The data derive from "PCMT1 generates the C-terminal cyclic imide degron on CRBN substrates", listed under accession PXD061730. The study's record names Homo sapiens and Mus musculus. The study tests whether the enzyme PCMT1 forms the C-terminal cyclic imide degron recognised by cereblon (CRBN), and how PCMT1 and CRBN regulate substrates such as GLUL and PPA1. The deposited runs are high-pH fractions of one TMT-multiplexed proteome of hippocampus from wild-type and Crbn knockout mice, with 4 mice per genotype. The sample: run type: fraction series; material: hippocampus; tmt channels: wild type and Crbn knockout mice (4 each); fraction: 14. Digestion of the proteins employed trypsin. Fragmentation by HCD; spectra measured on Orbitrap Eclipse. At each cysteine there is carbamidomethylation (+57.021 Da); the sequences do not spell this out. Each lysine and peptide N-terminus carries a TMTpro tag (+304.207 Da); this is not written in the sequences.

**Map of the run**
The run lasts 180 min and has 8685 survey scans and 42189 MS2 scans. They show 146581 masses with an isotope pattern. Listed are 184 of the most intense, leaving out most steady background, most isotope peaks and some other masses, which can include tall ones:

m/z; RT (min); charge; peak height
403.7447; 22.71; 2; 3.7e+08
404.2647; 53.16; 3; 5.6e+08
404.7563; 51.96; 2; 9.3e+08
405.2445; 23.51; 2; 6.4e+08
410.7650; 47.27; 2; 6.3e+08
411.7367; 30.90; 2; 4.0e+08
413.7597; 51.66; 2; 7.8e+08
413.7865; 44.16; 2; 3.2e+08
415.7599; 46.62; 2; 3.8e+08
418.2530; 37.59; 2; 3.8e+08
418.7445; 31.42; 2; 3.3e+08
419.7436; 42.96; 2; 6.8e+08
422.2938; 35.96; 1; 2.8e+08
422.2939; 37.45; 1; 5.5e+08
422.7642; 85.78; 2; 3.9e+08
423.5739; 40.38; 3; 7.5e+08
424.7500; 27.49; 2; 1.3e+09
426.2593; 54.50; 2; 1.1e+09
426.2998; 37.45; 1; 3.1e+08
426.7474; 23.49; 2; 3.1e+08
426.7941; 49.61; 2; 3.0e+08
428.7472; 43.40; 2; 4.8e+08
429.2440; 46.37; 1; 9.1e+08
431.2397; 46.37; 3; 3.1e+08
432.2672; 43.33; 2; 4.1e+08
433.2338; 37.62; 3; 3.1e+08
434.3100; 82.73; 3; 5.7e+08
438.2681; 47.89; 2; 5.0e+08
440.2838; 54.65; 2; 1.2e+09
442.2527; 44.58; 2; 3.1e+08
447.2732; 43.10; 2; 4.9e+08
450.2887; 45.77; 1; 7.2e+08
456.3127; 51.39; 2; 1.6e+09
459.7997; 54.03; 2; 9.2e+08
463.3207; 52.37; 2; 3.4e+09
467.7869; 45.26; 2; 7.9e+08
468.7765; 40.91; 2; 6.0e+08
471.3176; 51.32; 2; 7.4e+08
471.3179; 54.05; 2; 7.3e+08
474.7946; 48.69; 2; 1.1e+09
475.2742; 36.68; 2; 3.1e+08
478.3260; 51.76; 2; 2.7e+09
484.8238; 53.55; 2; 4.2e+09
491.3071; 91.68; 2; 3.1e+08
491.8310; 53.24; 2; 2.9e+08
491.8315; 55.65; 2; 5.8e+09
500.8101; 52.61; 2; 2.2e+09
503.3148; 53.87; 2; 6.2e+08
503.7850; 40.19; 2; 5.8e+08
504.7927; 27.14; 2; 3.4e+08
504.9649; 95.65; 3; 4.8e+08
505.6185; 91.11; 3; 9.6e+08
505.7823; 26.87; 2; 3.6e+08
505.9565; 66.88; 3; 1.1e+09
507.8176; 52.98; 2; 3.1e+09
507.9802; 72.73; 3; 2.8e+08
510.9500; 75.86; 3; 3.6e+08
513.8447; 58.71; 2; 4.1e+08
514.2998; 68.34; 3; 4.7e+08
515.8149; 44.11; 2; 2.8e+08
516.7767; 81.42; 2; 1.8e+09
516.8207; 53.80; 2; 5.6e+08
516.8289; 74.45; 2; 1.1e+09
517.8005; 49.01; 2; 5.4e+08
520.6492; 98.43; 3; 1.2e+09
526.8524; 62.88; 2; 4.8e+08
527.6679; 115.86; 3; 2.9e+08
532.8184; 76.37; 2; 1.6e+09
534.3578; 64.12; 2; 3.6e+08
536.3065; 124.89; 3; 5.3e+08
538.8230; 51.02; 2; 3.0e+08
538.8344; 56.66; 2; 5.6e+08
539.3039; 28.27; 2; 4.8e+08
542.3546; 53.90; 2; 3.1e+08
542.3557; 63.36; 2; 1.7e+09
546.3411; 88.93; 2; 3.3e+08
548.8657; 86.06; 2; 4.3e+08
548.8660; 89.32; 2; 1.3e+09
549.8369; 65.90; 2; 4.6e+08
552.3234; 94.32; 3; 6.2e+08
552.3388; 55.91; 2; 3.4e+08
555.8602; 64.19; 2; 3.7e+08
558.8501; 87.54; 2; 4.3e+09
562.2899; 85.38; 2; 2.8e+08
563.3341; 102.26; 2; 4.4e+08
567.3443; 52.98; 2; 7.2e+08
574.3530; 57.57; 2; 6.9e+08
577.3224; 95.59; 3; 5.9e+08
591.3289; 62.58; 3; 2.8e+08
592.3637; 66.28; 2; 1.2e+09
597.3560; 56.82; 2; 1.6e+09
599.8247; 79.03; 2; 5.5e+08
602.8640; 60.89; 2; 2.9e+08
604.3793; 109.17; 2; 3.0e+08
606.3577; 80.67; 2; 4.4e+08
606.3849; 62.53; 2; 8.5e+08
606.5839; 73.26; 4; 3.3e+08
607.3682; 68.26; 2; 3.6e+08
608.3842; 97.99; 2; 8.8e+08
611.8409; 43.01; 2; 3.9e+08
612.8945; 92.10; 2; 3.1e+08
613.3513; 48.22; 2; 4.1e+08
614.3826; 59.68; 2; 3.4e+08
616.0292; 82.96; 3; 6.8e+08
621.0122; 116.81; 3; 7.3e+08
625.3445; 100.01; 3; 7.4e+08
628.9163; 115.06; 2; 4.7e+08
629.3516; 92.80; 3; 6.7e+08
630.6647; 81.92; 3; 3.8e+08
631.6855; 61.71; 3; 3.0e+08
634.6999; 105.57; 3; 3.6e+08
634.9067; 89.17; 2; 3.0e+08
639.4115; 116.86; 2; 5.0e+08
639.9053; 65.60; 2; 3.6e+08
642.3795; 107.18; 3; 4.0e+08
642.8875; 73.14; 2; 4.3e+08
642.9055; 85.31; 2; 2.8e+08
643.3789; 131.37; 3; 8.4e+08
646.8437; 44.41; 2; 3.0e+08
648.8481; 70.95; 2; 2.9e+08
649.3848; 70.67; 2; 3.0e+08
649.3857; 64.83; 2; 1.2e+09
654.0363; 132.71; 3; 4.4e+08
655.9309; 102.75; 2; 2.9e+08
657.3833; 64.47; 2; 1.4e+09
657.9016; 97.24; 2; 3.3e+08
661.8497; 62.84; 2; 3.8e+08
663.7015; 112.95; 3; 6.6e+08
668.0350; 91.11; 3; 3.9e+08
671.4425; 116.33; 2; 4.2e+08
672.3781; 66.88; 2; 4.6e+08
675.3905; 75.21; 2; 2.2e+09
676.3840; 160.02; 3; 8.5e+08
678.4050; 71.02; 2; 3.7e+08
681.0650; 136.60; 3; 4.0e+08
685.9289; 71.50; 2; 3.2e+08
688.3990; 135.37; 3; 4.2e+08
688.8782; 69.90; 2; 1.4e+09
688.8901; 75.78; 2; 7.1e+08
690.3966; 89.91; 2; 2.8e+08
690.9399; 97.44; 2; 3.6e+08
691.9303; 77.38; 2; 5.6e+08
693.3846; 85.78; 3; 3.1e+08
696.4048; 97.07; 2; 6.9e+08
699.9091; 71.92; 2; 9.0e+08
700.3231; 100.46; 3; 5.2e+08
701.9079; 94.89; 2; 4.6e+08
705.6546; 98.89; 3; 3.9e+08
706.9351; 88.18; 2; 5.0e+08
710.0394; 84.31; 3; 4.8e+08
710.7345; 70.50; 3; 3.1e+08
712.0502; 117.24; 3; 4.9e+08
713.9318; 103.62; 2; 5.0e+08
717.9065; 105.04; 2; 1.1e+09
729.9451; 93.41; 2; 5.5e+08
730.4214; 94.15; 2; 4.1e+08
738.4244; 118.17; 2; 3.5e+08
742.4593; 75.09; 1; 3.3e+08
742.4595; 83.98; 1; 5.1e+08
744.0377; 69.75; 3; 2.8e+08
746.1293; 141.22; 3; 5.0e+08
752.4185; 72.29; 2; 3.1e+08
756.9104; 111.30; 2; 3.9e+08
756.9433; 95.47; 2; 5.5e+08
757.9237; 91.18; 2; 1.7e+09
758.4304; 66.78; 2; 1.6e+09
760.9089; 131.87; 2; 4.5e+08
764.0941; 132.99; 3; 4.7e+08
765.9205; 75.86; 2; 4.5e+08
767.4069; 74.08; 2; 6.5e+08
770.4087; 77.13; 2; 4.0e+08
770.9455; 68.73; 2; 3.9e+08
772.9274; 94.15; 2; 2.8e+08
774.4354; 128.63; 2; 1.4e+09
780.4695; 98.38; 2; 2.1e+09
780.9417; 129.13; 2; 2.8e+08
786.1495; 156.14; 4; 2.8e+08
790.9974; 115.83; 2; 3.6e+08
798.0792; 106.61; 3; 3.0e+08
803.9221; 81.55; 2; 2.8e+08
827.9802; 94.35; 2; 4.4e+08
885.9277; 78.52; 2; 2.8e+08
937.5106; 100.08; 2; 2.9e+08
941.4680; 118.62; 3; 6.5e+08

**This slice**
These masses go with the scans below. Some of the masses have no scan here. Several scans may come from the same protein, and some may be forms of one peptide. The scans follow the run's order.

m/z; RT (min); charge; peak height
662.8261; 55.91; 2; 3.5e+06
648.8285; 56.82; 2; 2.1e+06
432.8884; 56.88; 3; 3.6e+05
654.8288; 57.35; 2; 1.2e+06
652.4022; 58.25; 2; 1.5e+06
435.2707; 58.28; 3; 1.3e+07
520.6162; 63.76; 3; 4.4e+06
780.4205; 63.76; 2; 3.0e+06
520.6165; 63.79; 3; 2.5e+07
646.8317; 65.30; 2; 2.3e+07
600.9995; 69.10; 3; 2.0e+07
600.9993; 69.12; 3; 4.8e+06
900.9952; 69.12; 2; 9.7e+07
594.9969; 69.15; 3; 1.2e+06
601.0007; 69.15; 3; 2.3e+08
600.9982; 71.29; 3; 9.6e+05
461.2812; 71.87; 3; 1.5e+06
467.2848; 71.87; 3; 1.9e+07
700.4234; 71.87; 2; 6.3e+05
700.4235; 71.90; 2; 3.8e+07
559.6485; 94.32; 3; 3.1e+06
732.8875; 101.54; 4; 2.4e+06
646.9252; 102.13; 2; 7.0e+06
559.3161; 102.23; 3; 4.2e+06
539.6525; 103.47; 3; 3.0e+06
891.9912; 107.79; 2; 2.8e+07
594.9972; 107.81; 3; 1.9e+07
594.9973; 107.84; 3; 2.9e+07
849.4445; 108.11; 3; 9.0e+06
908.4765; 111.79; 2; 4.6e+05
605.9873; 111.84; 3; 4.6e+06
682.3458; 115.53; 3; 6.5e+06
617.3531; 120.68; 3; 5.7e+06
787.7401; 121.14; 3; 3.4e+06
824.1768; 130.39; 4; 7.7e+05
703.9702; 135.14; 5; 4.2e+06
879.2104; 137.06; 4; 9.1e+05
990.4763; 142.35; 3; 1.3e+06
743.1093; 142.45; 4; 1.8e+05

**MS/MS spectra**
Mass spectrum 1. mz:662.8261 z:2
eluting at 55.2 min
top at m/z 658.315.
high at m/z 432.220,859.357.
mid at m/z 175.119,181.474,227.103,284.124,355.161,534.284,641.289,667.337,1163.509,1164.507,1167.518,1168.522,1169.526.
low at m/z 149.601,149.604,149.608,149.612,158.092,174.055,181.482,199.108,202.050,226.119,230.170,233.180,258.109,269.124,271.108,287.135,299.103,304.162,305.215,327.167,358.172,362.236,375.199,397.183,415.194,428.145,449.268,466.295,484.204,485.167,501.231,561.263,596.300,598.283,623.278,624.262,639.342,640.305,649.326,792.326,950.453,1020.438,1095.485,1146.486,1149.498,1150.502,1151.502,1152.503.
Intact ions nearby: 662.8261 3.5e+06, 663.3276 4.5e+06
Candidate: GSW(+31.99)PEGAER
Match probability: 90%
From: Microtubule-associated protein 1A (Map1a, Q9QYR6)
Annotated peaks: y6 658.315; y7-NH3 859.357; y4 432.220; y1 175.119; b3 667.337; y6-NH3 641.289; internal-PEG 284.124; internal-PE 227.103; internal-PEGA 355.161; y4-NH3 415.194; y2-NH3 287.135; y1-NH3 158.092; internal-PEGAE 484.204; b3-H2O 649.326; y6-H2O 640.305; b1 362.236; b2 449.268; a3 639.342; internal-PE-CO 199.108; tag ion 305.215; y2 304.162; y3-NH3 358.172; b6 950.453; internal-EGA 258.109; y3 375.199; y5 561.263

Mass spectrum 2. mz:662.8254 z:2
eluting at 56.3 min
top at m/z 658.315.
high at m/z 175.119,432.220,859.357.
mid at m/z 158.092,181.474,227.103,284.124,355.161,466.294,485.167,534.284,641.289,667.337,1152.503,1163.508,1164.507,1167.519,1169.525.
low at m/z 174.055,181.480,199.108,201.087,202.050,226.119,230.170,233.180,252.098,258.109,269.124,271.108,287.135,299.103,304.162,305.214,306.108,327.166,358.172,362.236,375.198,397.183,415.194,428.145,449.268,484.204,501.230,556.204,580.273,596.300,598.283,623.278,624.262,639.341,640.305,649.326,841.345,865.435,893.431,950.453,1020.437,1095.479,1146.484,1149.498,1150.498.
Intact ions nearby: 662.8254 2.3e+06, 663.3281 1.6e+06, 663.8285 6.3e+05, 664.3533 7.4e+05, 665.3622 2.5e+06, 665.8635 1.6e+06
The same precursor as scan 1. Recurring here: scan 1's b2, b3, b6, y1, y2, y3, y4 and y6.
Candidate: GSW(+31.99)PEGAER
Match probability: 90%
From: Microtubule-associated protein 1A (Map1a, Q9QYR6)
Annotated peaks: y6 658.315; y7-NH3 859.357; y4 432.220; y1 175.119; b3 667.337; y6-NH3 641.289; internal-PE 227.103; internal-PEG 284.124; internal-PEGA 355.161; y1-NH3 158.092; internal-PEGAE 484.204; y2-NH3 287.135; y4-NH3 415.194; a3 639.341; y6-H2O 640.305; b5 893.431; b1 362.236; b3-H2O 649.326; b2 449.268; internal-PE-CO 199.108; internal-EGA 258.109; b6 950.453; tag ion 305.214; y3-NH3 358.172; internal-AE 201.087; y2 304.162; y3 375.198; internal-SW(+31.99) 306.108; a5 865.435

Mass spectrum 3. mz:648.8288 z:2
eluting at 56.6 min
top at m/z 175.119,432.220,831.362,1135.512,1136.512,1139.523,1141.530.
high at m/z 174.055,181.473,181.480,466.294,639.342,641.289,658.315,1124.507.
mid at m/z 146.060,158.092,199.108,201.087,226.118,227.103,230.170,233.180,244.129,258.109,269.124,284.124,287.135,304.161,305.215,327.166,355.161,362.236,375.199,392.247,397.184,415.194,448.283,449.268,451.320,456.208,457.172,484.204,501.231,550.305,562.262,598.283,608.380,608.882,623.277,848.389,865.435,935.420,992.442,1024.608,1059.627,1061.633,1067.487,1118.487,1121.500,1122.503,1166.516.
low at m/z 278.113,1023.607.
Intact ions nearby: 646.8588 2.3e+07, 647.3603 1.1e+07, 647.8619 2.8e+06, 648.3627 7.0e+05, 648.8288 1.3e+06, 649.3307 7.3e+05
Compared with scan 2, this peptide measures about 27.99 Da lighter. Shared peaks include that scan's b1, b2, y1, y2, y3, y4 and y6. Moved by the same mass: that scan's b3 to 639.342, b5 to 865.435.
Candidate: GSW(+3.99)PEGAER
Match probability: 90%
From: Microtubule-associated protein 1A (Map1a, Q9QYR6)
Annotated peaks: y7-NH3 831.362; y4 432.220; y1 175.119; y6 658.315; y6-NH3 641.289; b3 639.342; internal-PEGAE 484.204; internal-PEG 284.124; internal-PEGA 355.161; tag ion 305.215; y4-NH3 415.194; y2-NH3 287.135; b2 449.268; y1-NH3 158.092; b1 362.236; b5 865.435; y7 848.389; y3 375.199; y8 935.420; y2 304.161; internal-EGA 258.109

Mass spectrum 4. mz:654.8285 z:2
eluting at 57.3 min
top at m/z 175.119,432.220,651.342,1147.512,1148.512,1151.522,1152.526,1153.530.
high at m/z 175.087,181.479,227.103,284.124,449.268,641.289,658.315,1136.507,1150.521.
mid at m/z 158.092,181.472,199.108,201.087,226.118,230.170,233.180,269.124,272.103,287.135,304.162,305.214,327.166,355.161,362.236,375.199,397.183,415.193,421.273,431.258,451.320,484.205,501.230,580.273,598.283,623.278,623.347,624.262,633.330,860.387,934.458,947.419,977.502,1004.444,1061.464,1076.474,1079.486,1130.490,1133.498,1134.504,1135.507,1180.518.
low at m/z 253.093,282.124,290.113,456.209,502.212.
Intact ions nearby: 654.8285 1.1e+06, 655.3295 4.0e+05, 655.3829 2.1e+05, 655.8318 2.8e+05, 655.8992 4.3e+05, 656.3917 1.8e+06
Against scan 3, the neutral mass is about 12.00 Da heavier. Recurring here: that scan's b1, b2, y1, y2, y3, y4 and y6. Shifted by that mass: scan 3's b3 to 651.342, y7 to 860.387, y8 to 947.419.
Candidate: GSW(+15.99)PEGAER
Match probability: 90%
From: Microtubule-associated protein 1A (Map1a, Q9QYR6)
Annotated peaks: y4 432.220; y1 175.119; b3 651.342; y6 658.315; y6-NH3 641.289; b2 449.268; internal-PEG 284.124; a3 623.347; internal-PEGAE 484.205; internal-PEGA 355.161; tag ion 305.214; y1-NH3 158.092; y4-NH3 415.193; y8 947.419; b1 362.236; b2-H2O 431.258; y7 860.387; y2 304.162; y2-NH3 287.135; a2 421.273; b3-H2O 633.330; b6 934.458; y3 375.199

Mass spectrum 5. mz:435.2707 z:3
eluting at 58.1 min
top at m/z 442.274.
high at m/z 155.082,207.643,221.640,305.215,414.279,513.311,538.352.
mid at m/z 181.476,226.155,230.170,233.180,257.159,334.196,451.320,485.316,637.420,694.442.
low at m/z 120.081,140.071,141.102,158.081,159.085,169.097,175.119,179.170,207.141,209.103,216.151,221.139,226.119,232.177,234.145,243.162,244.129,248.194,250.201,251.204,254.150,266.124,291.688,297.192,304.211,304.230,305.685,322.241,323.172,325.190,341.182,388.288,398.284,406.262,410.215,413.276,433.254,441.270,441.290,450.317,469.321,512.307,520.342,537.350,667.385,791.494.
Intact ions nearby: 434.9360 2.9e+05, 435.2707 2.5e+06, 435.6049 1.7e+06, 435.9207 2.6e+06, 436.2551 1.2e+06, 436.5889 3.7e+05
Candidate: HAPGVSK
Match probability: 99%
From: Microtubule-associated protein 1A (Map1a, Q9QYR6)
Annotated peaks: b1 442.274; y2 538.352; b2 513.311; a1 414.279; internal-PG 155.082; b1++ 221.640; tag ion 305.215; y1 451.320; y4 694.442; a2 485.316; b2++ 257.159; y3 637.420; b4++ 334.196; internal-APG 226.119; y5 791.494; b3++ 305.685; internal-PGV 254.150; b4 667.385; internal-AP 169.097; internal-AP-CO 141.102; y2-H2O 520.342; internal-PGVS 341.182; internal-GVS 244.129; b4-H2O++ 325.190

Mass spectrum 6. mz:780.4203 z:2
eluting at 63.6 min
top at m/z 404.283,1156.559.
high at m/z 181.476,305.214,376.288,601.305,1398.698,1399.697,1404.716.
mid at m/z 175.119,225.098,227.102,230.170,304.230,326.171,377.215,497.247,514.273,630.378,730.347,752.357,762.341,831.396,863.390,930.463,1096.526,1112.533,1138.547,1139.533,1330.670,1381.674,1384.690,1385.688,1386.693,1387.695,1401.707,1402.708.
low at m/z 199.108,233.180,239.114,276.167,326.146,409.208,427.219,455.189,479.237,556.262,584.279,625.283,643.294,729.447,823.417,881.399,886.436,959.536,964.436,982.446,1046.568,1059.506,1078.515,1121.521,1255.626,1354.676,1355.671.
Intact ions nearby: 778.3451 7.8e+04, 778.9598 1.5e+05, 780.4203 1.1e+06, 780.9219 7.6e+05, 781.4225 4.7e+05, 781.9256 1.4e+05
Candidate: VPEVTESHTTR
Match probability: 99%
From: Microtubule-associated protein 1A (Map1a, Q9QYR6)
Annotated peaks: y10 1156.559; b1 404.283; a1 376.288; tag ion 305.214; y5 601.305; y8 930.463; y10-NH3 1139.533; internal-PE 227.102; y1 175.119; y10-H2O 1138.547; y4 514.273; internal-PEV 326.171; y7 831.396; internal-SH 225.098; y4-NH3 497.247; y3 377.215; y6 730.347; b3 630.378; y2 276.167; y9 1059.506; internal-PEVTES 643.294; internal-HT 239.114; internal-PE-CO 199.108; y5-NH3 584.279; internal-PEVTE 556.262; internal-PEVT 427.219; internal-SHT 326.146; internal-TESH 455.189; b6 959.536; b4 729.447; b7 1046.568

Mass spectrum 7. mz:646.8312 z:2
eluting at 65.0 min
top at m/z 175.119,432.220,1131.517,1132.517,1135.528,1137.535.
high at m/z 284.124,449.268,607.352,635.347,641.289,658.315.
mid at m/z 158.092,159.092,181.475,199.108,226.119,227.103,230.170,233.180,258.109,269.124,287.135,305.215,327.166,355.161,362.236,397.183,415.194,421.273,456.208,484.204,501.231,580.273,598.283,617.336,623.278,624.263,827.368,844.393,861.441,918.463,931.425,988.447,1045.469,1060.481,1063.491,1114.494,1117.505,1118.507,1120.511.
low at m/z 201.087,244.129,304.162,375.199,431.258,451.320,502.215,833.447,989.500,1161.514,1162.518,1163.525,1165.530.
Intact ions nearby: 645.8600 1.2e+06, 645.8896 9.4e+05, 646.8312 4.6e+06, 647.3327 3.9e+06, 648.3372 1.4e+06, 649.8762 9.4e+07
Against scan 3, the neutral mass is about 4.00 Da lighter. Recurring here: scan 3's b1, b2, y1, y2, y3, y4 and y6. Moved by the same mass: scan 3's b3 to 635.347, b5 to 861.441, y7 to 844.393, y8 to 931.425.
Candidate: GSWPEGAER
Match probability: 99%
From: Microtubule-associated protein 1A (Map1a, Q9QYR6)
Annotated peaks: y4 432.220; y1 175.119; b3 635.347; y6-NH3 641.289; y6 658.315; b2 449.268; a3 607.352; internal-PEG 284.124; internal-PE 227.103; internal-PEGA 355.161; internal-PEGAE 484.204; y7 844.393; b1 362.236; y4-NH3 415.194; y1-NH3 158.092; imm W 159.092; y8 931.425; y2-NH3 287.135; b6 918.463; tag ion 305.215; internal-PE-CO 199.108; b5 861.441; b3-H2O 617.336; y7-NH3 827.368; a2 421.273; internal-EGA 258.109; y3 375.199; y2 304.162; a5 833.447; b2-H2O 431.258; internal-AE 201.087; b7 989.500

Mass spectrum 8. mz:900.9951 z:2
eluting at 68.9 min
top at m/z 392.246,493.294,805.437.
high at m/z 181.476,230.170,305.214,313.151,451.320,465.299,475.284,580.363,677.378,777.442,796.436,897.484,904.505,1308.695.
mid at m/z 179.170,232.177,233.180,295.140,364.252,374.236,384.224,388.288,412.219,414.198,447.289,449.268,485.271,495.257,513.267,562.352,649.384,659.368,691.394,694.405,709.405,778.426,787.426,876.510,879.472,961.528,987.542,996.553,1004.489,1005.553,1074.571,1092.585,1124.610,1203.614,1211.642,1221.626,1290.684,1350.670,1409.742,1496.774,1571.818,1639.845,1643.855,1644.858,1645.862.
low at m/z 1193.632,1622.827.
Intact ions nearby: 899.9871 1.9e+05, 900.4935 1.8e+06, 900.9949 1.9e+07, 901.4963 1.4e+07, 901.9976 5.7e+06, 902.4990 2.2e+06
Candidate: STPSQVTSEEK
Match probability: 99%
From: Microtubule-associated protein 1A (Map1a, Q9QYR6)
Annotated peaks: b1 392.246; b2 493.294; b5 805.437; y5 897.484; y1 451.320; tag ion 305.214; y4 796.436; y2 580.363; b6 904.505; y9 1308.695; a2 465.299; internal-PSQ 313.151; b4 677.378; b2-H2O 475.284; a5 777.442; y6 996.553; y3 709.405; a1 364.252; internal-PSQ-H2O 295.140; a6 876.510; b7 1005.553; b9 1221.626; internal-PSQV 412.219; b5-H2O 787.426; b10 1350.670; a4 649.384; y8 1211.642; internal-PSQVT 513.267; y4-H2O 778.426; a3 562.352; b8 1092.585; internal-TPSQ 414.198; y5-H2O 879.472; y10 1409.742; y7 1124.610; b4-H2O 659.368; y9-H2O 1290.684; b9-H2O 1203.614; y3-H2O 691.394; b7-H2O 987.542; b8-H2O 1074.571; y8-H2O 1193.632

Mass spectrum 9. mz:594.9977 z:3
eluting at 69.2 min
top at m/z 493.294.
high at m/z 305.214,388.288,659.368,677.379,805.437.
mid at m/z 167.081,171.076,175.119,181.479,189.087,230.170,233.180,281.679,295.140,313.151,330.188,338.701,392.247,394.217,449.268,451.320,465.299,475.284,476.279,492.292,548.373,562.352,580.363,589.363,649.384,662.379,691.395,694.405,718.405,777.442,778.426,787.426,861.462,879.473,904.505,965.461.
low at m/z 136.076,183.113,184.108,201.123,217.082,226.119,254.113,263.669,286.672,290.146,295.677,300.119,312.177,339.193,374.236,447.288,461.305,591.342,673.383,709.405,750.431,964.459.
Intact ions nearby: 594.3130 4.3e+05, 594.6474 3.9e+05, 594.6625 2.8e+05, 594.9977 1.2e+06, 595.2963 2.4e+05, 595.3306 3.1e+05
Candidate: unknown

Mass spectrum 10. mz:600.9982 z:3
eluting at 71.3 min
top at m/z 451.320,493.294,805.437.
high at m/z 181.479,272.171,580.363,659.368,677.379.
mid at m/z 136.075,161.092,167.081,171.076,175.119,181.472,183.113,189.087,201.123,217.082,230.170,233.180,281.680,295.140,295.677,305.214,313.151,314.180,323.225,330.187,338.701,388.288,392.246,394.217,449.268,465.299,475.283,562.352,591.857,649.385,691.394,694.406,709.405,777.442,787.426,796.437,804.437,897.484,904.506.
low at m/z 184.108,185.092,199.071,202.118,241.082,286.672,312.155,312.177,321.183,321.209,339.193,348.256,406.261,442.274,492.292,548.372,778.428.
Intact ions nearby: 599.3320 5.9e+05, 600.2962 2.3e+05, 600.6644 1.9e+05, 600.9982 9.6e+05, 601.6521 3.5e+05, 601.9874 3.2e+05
Same neutral mass as scan 8, at another charge, but 2 min later. Recurring here: that scan's b4, b5, b6, y1, y2, y3, y4 and y5.
Candidate: STPSQVTSEEK
Match probability: 99%
From: Microtubule-associated protein 1A (Map1a, Q9QYR6)
Annotated peaks: b2 493.294; y1 451.320; b5 805.437; y2 580.363; b4-H2O 659.368; b4 677.379; y4 796.437; b1 392.246; tag ion 305.214; b2-H2O 475.283; y3 709.405; y5 897.484; a5 777.442; b5-H2O 787.426; a3 562.352; internal-PSQ-H2O 295.140; internal-TS 189.087; internal-TS-H2O 171.076; internal-PS-H2O 167.081; a4 649.385; b6 904.506; y3-H2O 691.394; a2 465.299; internal-SE 217.082; internal-PSQ 313.151; y2-H2O++ 281.680; internal-VT-H2O 183.113; internal-VT 201.123; internal-TS-CO 161.092; internal-SE-H2O 199.071; y4-H2O 778.428; internal-PS 185.092

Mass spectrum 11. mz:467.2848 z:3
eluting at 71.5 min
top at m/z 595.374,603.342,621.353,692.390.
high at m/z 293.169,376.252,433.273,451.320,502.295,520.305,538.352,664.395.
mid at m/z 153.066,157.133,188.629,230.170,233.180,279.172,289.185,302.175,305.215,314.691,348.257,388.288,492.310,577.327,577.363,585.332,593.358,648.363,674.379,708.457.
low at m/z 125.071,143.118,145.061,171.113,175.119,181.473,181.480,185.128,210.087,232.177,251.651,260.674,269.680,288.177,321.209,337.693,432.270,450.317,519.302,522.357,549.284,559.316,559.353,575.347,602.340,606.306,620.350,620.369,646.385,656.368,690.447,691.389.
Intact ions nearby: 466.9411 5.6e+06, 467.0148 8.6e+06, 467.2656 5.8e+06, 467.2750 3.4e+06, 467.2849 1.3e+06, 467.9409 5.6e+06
Candidate: AGSTALGSK
Match probability: 99%
From: Microtubule-associated protein 1A (Map1a, Q9QYR6)
Annotated peaks: b4 621.353; b4-H2O 603.342; y3 595.374; b5 692.390; y1 451.320; b3 520.305; b2 433.273; y2 538.352; b1 376.252; b3-H2O 502.295; a5 664.395; b5-H2O 674.379; y3-H2O 577.363; a4 593.358; tag ion 305.215; y4 708.457; a3 492.310; y3-H2O++ 289.185; a1 348.257; internal-AL-CO 157.133; internal-LG 171.113; y2-H2O++ 260.674; y2++ 269.680; y4-H2O 690.447; internal-GS 145.061; internal-AL 185.128; internal-LG-CO 143.118

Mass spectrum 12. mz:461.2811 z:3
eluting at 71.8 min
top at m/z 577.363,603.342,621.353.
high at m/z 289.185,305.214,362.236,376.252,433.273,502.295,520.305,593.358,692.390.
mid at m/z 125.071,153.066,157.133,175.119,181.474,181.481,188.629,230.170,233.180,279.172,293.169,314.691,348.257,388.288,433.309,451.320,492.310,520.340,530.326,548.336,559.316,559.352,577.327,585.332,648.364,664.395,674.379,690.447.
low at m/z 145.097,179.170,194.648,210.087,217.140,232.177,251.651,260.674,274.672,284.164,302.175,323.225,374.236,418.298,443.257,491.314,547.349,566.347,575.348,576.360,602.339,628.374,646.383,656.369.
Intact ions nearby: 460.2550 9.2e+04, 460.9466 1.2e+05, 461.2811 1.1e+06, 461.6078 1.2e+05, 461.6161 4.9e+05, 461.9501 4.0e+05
Compared with scan 11, this peptide measures about 18.01 Da lighter. Shared peaks include scan 11's b1, b2, b3, b4, b5 and y1. Moved by the same mass, divided by the ion's charge: scan 11's y2 to 520.340, y2++ to 260.674, y3 to 577.363, y4 to 690.447.
Candidate: AGSTALGS(-18.01)K
Match probability: 90%
From: Microtubule-associated protein 1A (Map1a, Q9QYR6)
Annotated peaks: y3 577.363; b4 621.353; b4-H2O 603.342; b3 520.305; b2 433.273; tag ion 305.214; b1 376.252; b3-H2O 502.295; b5 692.390; y3++ 289.185; a4 593.358; a5 664.395; y1 451.320; b5-H2O 674.379; y1-H2O 433.309; a3 492.310; y4 690.447; a1 348.257; y2 520.340; y3-H2O 559.352; y2++ 260.674

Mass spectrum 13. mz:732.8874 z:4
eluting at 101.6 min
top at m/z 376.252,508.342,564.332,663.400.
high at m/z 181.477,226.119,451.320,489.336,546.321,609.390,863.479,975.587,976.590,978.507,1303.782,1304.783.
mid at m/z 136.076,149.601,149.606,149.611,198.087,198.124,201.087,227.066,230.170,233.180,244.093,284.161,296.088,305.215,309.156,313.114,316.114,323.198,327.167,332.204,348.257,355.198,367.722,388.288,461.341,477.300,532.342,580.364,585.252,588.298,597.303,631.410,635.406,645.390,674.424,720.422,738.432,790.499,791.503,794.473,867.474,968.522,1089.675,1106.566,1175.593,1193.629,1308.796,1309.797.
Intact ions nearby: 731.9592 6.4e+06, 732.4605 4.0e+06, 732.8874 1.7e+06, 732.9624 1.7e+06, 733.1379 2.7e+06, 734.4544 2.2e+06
Candidate: ATSVAEDQSVASLTAPQTEETGK
Match probability: 99%
From: Microtubule-associated protein 1A (Map1a, Q9QYR6)
Annotated peaks: b4 663.400; y2 508.342; b1 376.252; b3 564.332; y3 609.390; y1 451.320; b6 863.479; internal-PQ 226.119; b7 978.507; b3-H2O 546.321; y4 738.432; tag ion 305.215; y6 968.522; b4-H2O 645.390; internal-PQT 327.167; internal-AE 201.087; y8 1193.629; internal-PQT-H2O 309.156; internal-AED 316.114; internal-DQ 244.093; b9-H2O 1175.593; y5 867.474; a4 635.406; a1 348.257; b2 477.300; y4-H2O 720.422; internal-PQ-CO 198.124; b8 1106.566; internal-PQTEE 585.252

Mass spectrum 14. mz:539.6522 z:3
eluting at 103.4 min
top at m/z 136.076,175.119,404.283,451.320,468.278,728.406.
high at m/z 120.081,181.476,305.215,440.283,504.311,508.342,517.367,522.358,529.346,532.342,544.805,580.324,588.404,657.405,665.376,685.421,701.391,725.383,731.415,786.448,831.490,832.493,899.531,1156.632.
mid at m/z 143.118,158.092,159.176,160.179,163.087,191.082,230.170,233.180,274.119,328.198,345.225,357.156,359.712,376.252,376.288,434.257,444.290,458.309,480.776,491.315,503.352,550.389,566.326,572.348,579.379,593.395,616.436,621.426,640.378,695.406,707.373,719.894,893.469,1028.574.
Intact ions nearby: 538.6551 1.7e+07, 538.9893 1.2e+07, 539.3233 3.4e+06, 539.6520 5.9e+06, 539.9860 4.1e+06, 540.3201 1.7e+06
Candidate: RQELEQALGIR
Match probability: 99%
From: SWI/SNF-related matrix-associated actin-dependent regulator of chromatin subfamily D member 1 (Smarcd1, Q61466)
Annotated peaks: y1 175.119; tag ion 305.215; b6++ 544.805; y6 657.405; b7++ 580.324; y8 899.531; y7 786.448; y10 1156.632; b3-NH3 701.391; y5 529.346; b9++ 665.376; y9 1028.574; b2-NH3 572.348; y1-NH3 158.092; b5++ 480.776; y4 458.309; y3 345.225; y3-NH3 328.198; b3++ 359.712; y6-NH3 640.378

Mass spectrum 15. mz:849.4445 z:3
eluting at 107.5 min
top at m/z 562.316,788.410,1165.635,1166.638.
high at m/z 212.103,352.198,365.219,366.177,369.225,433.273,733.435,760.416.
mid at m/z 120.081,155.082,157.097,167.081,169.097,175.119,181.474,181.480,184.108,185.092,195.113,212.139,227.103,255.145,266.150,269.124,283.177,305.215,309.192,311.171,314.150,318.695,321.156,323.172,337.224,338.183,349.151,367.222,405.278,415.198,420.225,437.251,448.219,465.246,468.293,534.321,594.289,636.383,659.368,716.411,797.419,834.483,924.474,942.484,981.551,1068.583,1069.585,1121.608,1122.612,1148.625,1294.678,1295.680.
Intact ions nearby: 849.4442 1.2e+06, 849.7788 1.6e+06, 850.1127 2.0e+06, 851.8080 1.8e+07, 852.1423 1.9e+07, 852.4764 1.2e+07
Candidate: QEPEPGPNVEPSFTPPAVPPR
Match probability: 99%
From: Microtubule-associated protein 1A (Map1a, Q9QYR6)
Annotated peaks: y11 M+1 1166.638; b4 788.410; y11 1165.635; b2 562.316; y7 733.435; y3 369.225; b1 433.273; internal-PN 212.103; a4 760.416; internal-PGPN 366.177; y3-NH3 352.198; internal-PPAV 365.219; internal-PPA 266.150; y1 175.119; internal-PGPNV 465.246; y6 636.383; y12 M+1 1295.680; a2 534.321; b6 942.484; y8 834.483; internal-GPN 269.124; internal-PS-H2O 167.081; y12 1294.678; internal-PS 185.092; b3 659.368; internal-PNV 311.171; y10 M+1 1069.585; internal-PGPNVE 594.289; a1 405.278; y9 981.551; y10 1068.583; imm F 120.081; y2-NH3 255.145; internal-PG 155.082; y7++ 367.222; b6-H2O 924.474; internal-PA 169.097; internal-PN-CO 184.108; y4 468.293; tag ion 305.215; y6++ 318.695; internal-EP 227.103; y7-NH3 716.411; internal-PP 195.113; internal-PS-CO 157.097

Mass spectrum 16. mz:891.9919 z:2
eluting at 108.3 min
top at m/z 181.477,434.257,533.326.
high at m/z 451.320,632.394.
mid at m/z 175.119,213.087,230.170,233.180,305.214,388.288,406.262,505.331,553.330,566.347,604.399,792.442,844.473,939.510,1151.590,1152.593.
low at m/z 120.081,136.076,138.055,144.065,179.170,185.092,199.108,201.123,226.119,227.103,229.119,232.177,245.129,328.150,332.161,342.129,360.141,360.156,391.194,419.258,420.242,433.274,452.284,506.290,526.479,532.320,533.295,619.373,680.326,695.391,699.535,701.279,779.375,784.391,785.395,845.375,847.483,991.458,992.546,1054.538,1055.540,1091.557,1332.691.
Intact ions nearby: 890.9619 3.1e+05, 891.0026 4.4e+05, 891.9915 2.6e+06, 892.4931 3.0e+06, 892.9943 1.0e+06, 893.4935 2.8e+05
Candidate: EVVPDFPEDK
Match probability: 99%
From: Microtubule-associated protein 1A (Map1a, Q9QYR6)
Annotated peaks: b1 434.257; b2 533.326; y1 451.320; b3 632.394; y4 792.442; tag ion 305.214; a1 406.262; a2 505.331; internal-PD 213.087; y5 939.510; a3 604.399; y2 566.347; b5 844.473; y7 1151.590; internal-PDF 360.156; internal-PED 342.129; imm F 120.081; internal-PE 227.103; internal-PD-CO 185.092; internal-PE-CO 199.108; y3 695.391; internal-PDFPED 701.279; y6 M+1 1055.540; y6 1054.538; internal-FP 245.129

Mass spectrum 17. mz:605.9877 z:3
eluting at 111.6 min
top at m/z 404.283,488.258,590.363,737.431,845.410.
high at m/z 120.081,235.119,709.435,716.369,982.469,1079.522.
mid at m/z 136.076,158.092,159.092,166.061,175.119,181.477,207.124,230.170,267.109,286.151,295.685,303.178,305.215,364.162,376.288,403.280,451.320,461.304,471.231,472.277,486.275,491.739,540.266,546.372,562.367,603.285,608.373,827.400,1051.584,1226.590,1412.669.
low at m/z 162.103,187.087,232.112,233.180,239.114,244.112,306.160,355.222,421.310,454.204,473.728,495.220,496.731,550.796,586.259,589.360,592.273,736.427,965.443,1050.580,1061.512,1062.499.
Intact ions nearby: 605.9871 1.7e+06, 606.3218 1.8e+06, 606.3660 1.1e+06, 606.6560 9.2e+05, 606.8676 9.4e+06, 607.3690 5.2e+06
Candidate: VWFPHELDGQGAR
Match probability: 99%
From: Microtubule-associated protein 1A (Map1a, Q9QYR6)
Annotated peaks: y5 488.258; b2 590.363; b3 737.431; b1 404.283; y8 845.410; y10 1079.522; y7 716.369; imm F 120.081; y9 982.469; internal-PH 235.119; a3 709.435; a1 376.288; y6 603.285; y1 175.119; y9++ 491.739; imm W 159.092; internal-PH-CO 207.124; a2 562.367; tag ion 305.215; y8-H2O 827.400; internal-HE 267.109; y11 1226.590; y1-NH3 158.092; y3-NH3 286.151; b5++ 486.275; y12 1412.669; internal-PHE 364.162; y10++ 540.266; y5-NH3 471.231; y3 303.178; internal-PHELD 592.273; y6-NH3 586.259; internal-HE-CO 239.114; internal-HELD 495.220; b6++ 550.796; y9-NH3 965.443; y10-H2O 1061.512; y10-NH3 1062.499

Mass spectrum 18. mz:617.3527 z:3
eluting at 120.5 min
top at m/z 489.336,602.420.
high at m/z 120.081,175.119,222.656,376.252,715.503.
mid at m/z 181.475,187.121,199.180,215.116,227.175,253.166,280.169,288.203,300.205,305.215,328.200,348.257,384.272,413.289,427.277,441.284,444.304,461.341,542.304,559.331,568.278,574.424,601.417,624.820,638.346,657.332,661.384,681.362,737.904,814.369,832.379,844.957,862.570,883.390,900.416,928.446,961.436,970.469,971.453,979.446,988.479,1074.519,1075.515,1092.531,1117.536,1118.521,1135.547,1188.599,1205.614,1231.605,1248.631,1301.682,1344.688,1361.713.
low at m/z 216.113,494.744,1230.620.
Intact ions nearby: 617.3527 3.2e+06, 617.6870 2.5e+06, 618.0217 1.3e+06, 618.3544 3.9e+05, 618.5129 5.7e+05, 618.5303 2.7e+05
Candidate: AIIIFANEDDIRR
Match probability: 99%
From: Metabotropic glutamate receptor 4 (Grm4, Q68EF4)
Annotated peaks: b3 602.420; b2 489.336; y1 175.119; b1 376.252; b4 715.503; imm F 120.081; y3++ 222.656; y9-NH3 1118.521; y3 444.304; y4++ 280.169; y8-NH3 971.453; y4 559.331; y10-NH3 1231.605; y3-NH3 427.277; y9 1135.547; y7-NH3 900.416; y4-NH3 542.304; y11-NH3 1344.688; y10 1248.631; y8 988.479; y9-H2O 1117.536; tag ion 305.215; a2 461.341; a3 574.424; internal-II-CO 199.180; b5 862.570; y10++ 624.820; y5-NH3 657.332; internal-II 227.175; y11++ 681.362; a1 348.257; y8-H2O 970.469; y9++ 568.278; y12++ 737.904; y11 1361.713; y8++ 494.744; y10-H2O 1230.620

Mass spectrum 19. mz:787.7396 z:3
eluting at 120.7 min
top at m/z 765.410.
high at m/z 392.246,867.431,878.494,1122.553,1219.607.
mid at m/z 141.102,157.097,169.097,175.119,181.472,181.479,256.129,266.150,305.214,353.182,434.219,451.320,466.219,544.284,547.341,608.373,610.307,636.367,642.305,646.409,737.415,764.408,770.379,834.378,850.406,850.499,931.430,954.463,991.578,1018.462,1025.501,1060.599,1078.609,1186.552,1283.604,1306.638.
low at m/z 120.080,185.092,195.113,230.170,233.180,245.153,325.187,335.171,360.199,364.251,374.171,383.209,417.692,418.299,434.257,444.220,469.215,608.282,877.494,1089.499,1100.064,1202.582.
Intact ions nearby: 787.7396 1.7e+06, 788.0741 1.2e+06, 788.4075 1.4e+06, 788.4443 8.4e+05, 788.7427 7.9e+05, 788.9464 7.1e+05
Candidate: SPFEIISPPASPPEM(+15.99)TGQR
Match probability: 99%
From: Microtubule-associated protein 1A (Map1a, Q9QYR6)
Annotated peaks: b4 765.410; y11-CH4SO 1122.553; b5 878.494; b1 392.246; y8-CH4SO 867.431; y12-CH4SO 1219.607; b3 636.367; y8 931.430; y8++ 466.219; y13-CH4SO 1306.638; y9-CH4SO 954.463; y7-CH4SO 770.379; y12-CH4SO++ 610.307; y10-CH4SO 1025.501; internal-SPPA 353.182; a4 737.415; y11 1186.552; y8-CH4SO++ 434.219; y12++ 642.305; b6 991.578; y7 834.378; a5 850.499; internal-SP-CO 157.097; y1 175.119; b7-H2O 1060.599; internal-PAS 256.129; tag ion 305.214; y9 1018.462; y12 1283.604; y5-CH4SO 544.284; internal-PPA 266.150; internal-PA 169.097; a3 608.373; internal-PA-CO 141.102; b7 1078.609; internal-PP 195.113; internal-SP 185.092; y3 360.199; y10 1089.499; a1 364.251; internal-PFE 374.171; imm F 120.080; y7++ 417.692; y4-NH3 444.220; y5 608.282

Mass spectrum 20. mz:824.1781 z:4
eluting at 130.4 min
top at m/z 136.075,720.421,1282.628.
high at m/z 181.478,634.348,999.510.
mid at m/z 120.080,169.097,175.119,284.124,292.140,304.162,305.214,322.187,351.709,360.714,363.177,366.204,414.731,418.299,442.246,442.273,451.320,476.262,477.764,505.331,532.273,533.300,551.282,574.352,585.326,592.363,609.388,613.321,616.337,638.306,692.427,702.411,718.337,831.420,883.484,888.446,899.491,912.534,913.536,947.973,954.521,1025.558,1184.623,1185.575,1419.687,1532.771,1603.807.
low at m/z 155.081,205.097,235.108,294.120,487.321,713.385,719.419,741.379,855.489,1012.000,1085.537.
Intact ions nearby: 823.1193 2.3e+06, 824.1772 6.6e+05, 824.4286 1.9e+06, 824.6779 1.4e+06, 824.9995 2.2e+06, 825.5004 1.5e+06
Candidate: LSSQYAAVFGAPGHALHPGEPALGEVEER
Match probability: 99%
From: Microtubule-associated protein 1A (Map1a, Q9QYR6)
Annotated peaks: b4 720.421; y12 1282.628; imm Y 136.075; y9 999.510; b7 1025.558; b6 954.521; b1 418.299; y13 1419.687; b5 883.484; b2 505.331; internal-APGH 363.177; internal-PGHALH 613.321; y2 304.162; internal-PGHAL 476.262; b3 592.363; y11 1185.575; b3-H2O 574.352; y1 175.119; imm F 120.080; y18++ 947.973; y6 718.337; b4-H2O 702.411; internal-PGH 292.140; a4 692.427; tag ion 305.214; y7 831.420; y4 532.273; y14 1532.771; y15 1603.807; internal-HAL 322.187; internal-PGE 284.124; internal-AP 169.097; y20++ 1012.000; y21++ 1085.537; a5 855.489; b2-H2O 487.321; internal-YA 235.108; internal-PG 155.081; internal-FG 205.097

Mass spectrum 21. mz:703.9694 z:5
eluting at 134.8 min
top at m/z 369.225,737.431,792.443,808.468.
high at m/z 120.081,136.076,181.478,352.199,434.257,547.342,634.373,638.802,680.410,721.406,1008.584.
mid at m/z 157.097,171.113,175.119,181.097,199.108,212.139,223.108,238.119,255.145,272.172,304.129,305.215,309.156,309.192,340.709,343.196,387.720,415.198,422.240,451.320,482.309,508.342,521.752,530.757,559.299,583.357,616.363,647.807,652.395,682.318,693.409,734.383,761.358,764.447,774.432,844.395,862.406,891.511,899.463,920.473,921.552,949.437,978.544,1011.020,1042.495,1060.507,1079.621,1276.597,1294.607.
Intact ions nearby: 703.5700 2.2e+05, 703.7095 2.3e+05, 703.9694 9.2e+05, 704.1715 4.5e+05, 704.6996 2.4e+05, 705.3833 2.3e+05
Candidate: ELSSAVSPPNLHSDTPTFSYASLAGPTIPPR via the M+2 peak
Match probability: 98%
From: Microtubule-associated protein 1A (Map1a, Q9QYR6)
Annotated peaks: y7 737.431; b5 792.443; y3 369.225; y8 808.468; imm Y 136.076; b1 434.257; b4 721.406; y6 680.410; y3-NH3 352.199; b2 547.342; imm F 120.081; b3 634.373; y10 1008.584; y1 175.119; b7 978.544; b3-H2O 616.363; internal-ASLA 343.196; b6 891.511; b5-H2O 774.432; a5 764.447; y5 583.357; y4 482.309; internal-TP-H2O 181.097; internal-TP 199.108; y11 1079.621; y9 921.552; tag ion 305.215; y2-NH3 255.145; internal-AV 171.113; b15++ 920.473; internal-PPN 309.156; b17-NH3++ 1011.020; y6++ 340.709; a4 693.409; internal-PPNL 422.240; internal-PPNLH 559.299; y2 272.172

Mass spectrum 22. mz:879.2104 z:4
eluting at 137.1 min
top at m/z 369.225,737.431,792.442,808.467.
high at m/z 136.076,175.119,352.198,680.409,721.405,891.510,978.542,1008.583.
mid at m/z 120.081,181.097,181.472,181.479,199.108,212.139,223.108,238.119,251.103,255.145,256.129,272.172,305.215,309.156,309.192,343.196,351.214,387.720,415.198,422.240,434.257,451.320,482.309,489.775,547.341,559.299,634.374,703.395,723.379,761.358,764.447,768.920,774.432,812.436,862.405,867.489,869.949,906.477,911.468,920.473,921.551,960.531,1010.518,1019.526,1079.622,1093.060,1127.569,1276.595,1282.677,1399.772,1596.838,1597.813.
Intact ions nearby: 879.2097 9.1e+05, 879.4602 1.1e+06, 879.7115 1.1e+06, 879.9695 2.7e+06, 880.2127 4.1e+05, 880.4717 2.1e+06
Candidate: ELSSAVSPPNLHSDTPTFSYASLAGPTIPPR
Match probability: 99%
From: Microtubule-associated protein 1A (Map1a, Q9QYR6)
Annotated peaks: y7 737.431; y8 808.467; y3 369.225; b5 792.442; b7 978.542; imm Y 136.076; b6 891.510; y3-NH3 352.198; y6 680.409; y10 1008.583; b4 721.405; y1 175.119; b1 434.257; b4-H2O 703.395; imm F 120.081; b19-H2O++ 1127.569; b15++ 920.473; b17-H2O++ 1010.518; b14++ 869.949; b7-H2O 960.531; b2 547.341; b15-H2O++ 911.468; internal-PPN 309.156; y11 1079.622; b5-H2O 774.432; y2-NH3 255.145; b3 634.374; internal-TP-H2O 181.097; y9 921.551; internal-SY-CO 223.108; internal-GPT-H2O 238.119; b13++ 812.436; internal-PPNL 422.240; internal-ASLA 343.196; y4 482.309; a5 764.447; b17++ 1019.526; b12++ 768.920; b11 1399.772; internal-SY 251.103; internal-PPNLH 559.299; b18++ 1093.060; internal-TP 199.108; y3-H2O 351.214; y2 272.172; tag ion 305.215; internal-GPT 256.129

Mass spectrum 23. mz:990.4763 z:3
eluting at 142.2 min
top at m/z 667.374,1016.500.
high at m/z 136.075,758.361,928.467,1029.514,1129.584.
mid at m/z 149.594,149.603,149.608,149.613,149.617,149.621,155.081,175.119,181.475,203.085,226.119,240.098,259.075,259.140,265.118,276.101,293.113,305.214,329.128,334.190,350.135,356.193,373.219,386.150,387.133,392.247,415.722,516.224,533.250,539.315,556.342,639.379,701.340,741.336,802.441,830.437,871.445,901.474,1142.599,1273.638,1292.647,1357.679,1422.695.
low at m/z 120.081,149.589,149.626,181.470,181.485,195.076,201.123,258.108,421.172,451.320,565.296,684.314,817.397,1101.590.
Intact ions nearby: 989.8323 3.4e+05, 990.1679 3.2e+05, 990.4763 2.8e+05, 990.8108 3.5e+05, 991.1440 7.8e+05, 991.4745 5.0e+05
Candidate: SFQYADIYEQM(+15.99)MLTGLGPACPTR
Match probability: 90%
Close rivals: SFQYADIYEQMM(+15.99)LTGLGPACPTR - 5%
Localization is not certain.
From: Microtubule-associated protein 1A (Map1a, Q9QYR6)
Annotated peaks (top candidate): b6 1016.500; b3 667.374; imm Y 136.075; y7 758.361; y9 928.467; y10 1029.514; b7 1129.584; y3 373.219; y6 701.340; b4 830.437; b2 539.315; y3-NH3 356.193; b1 392.247; y1 175.119; b5 901.474; internal-YE 293.113; internal-YAD 350.135; y11 1142.599; y12 1273.638; y4 533.250; internal-QM(+15.99) 276.101; internal-YE-CO 265.118; y7-NH3 741.336; y8 871.445; a3 639.379; y4-NH3 516.224; internal-PAC 329.128; b8 1292.647; a4 802.441; internal-EQ-H2O 240.098; tag ion 305.214; internal-GPA 226.119; internal-GPAC 386.150; internal-GP 155.081; y2-NH3 259.140; a7 1101.590; internal-EQ 258.108; imm F 120.081; y6-NH3 684.314; internal-YEQ 421.172

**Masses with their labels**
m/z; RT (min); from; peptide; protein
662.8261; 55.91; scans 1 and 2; GSW(+31.99)PEGAER; Map1a
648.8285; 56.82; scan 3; GSW(+3.99)PEGAER; Map1a
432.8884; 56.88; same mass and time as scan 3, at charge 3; GSW(+3.99)PEGAER; Map1a
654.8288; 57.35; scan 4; GSW(+15.99)PEGAER; Map1a
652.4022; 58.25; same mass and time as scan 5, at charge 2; HAPGVSK; Map1a
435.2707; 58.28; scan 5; HAPGVSK; Map1a
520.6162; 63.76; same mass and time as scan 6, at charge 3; VPEVTESHTTR; Map1a
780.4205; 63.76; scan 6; VPEVTESHTTR; Map1a
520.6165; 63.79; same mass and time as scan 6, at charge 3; VPEVTESHTTR; Map1a
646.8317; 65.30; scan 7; GSWPEGAER; Map1a
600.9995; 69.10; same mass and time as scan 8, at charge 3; STPSQVTSEEK; Map1a
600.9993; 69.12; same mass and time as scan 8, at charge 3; STPSQVTSEEK; Map1a
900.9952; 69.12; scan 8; STPSQVTSEEK; Map1a
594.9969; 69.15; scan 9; unassigned; -
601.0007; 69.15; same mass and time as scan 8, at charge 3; STPSQVTSEEK; Map1a
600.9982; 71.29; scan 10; STPSQVTSEEK; Map1a
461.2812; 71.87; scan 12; AGSTALGS(-18.01)K; Map1a
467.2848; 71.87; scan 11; AGSTALGSK; Map1a
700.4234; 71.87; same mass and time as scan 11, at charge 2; AGSTALGSK; Map1a
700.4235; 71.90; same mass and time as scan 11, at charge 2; AGSTALGSK; Map1a
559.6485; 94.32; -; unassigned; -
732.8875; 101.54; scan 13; ATSVAEDQSVASLTAPQTEETGK; Map1a
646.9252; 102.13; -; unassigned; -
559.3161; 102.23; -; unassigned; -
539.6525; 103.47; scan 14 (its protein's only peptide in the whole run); RQELEQALGIR; Smarcd1 (rests on one peptide)
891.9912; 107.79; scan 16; EVVPDFPEDK; Map1a
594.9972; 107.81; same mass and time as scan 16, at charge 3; EVVPDFPEDK; Map1a
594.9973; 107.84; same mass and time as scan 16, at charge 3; EVVPDFPEDK; Map1a
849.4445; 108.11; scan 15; QEPEPGPNVEPSFTPPAVPPR; Map1a
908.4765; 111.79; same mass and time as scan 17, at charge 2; VWFPHELDGQGAR; Map1a
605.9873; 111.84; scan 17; VWFPHELDGQGAR; Map1a
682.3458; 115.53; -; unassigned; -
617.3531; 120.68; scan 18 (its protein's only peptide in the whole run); AIIIFANEDDIRR; Grm4 (rests on one peptide)
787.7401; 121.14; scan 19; SPFEIISPPASPPEM(+15.99)TGQR; Map1a
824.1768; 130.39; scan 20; LSSQYAAVFGAPGHALHPGEPALGEVEER; Map1a
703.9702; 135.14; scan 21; ELSSAVSPPNLHSDTPTFSYASLAGPTIPPR via the M+2 peak; Map1a
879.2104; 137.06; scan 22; ELSSAVSPPNLHSDTPTFSYASLAGPTIPPR; Map1a
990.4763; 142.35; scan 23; SFQYADIYEQM(+15.99)MLTGLGPACPTR (site uncertain); Map1a
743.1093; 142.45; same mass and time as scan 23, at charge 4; SFQYADIYEQM(+15.99)MLTGLGPACPTR (site uncertain); Map1a

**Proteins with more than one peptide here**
- Scans 1, 2, 3, 4, 5, 6, 7, 8, 10, 11, 12, 13, 15, 16, 17, 19, 20, 21, 22 and 23: 13 peptides of Microtubule-associated protein 1A (Map1a, Q9QYR6). These scans cover residues 593-602, 841-863, 950-978, 1029-1035, 1678-1690, 1762-1780, 1905-1915, 1935-1957, 1987-2038, 2369-2377, 2623-2633 and 2649-2657 of its 2776 residues.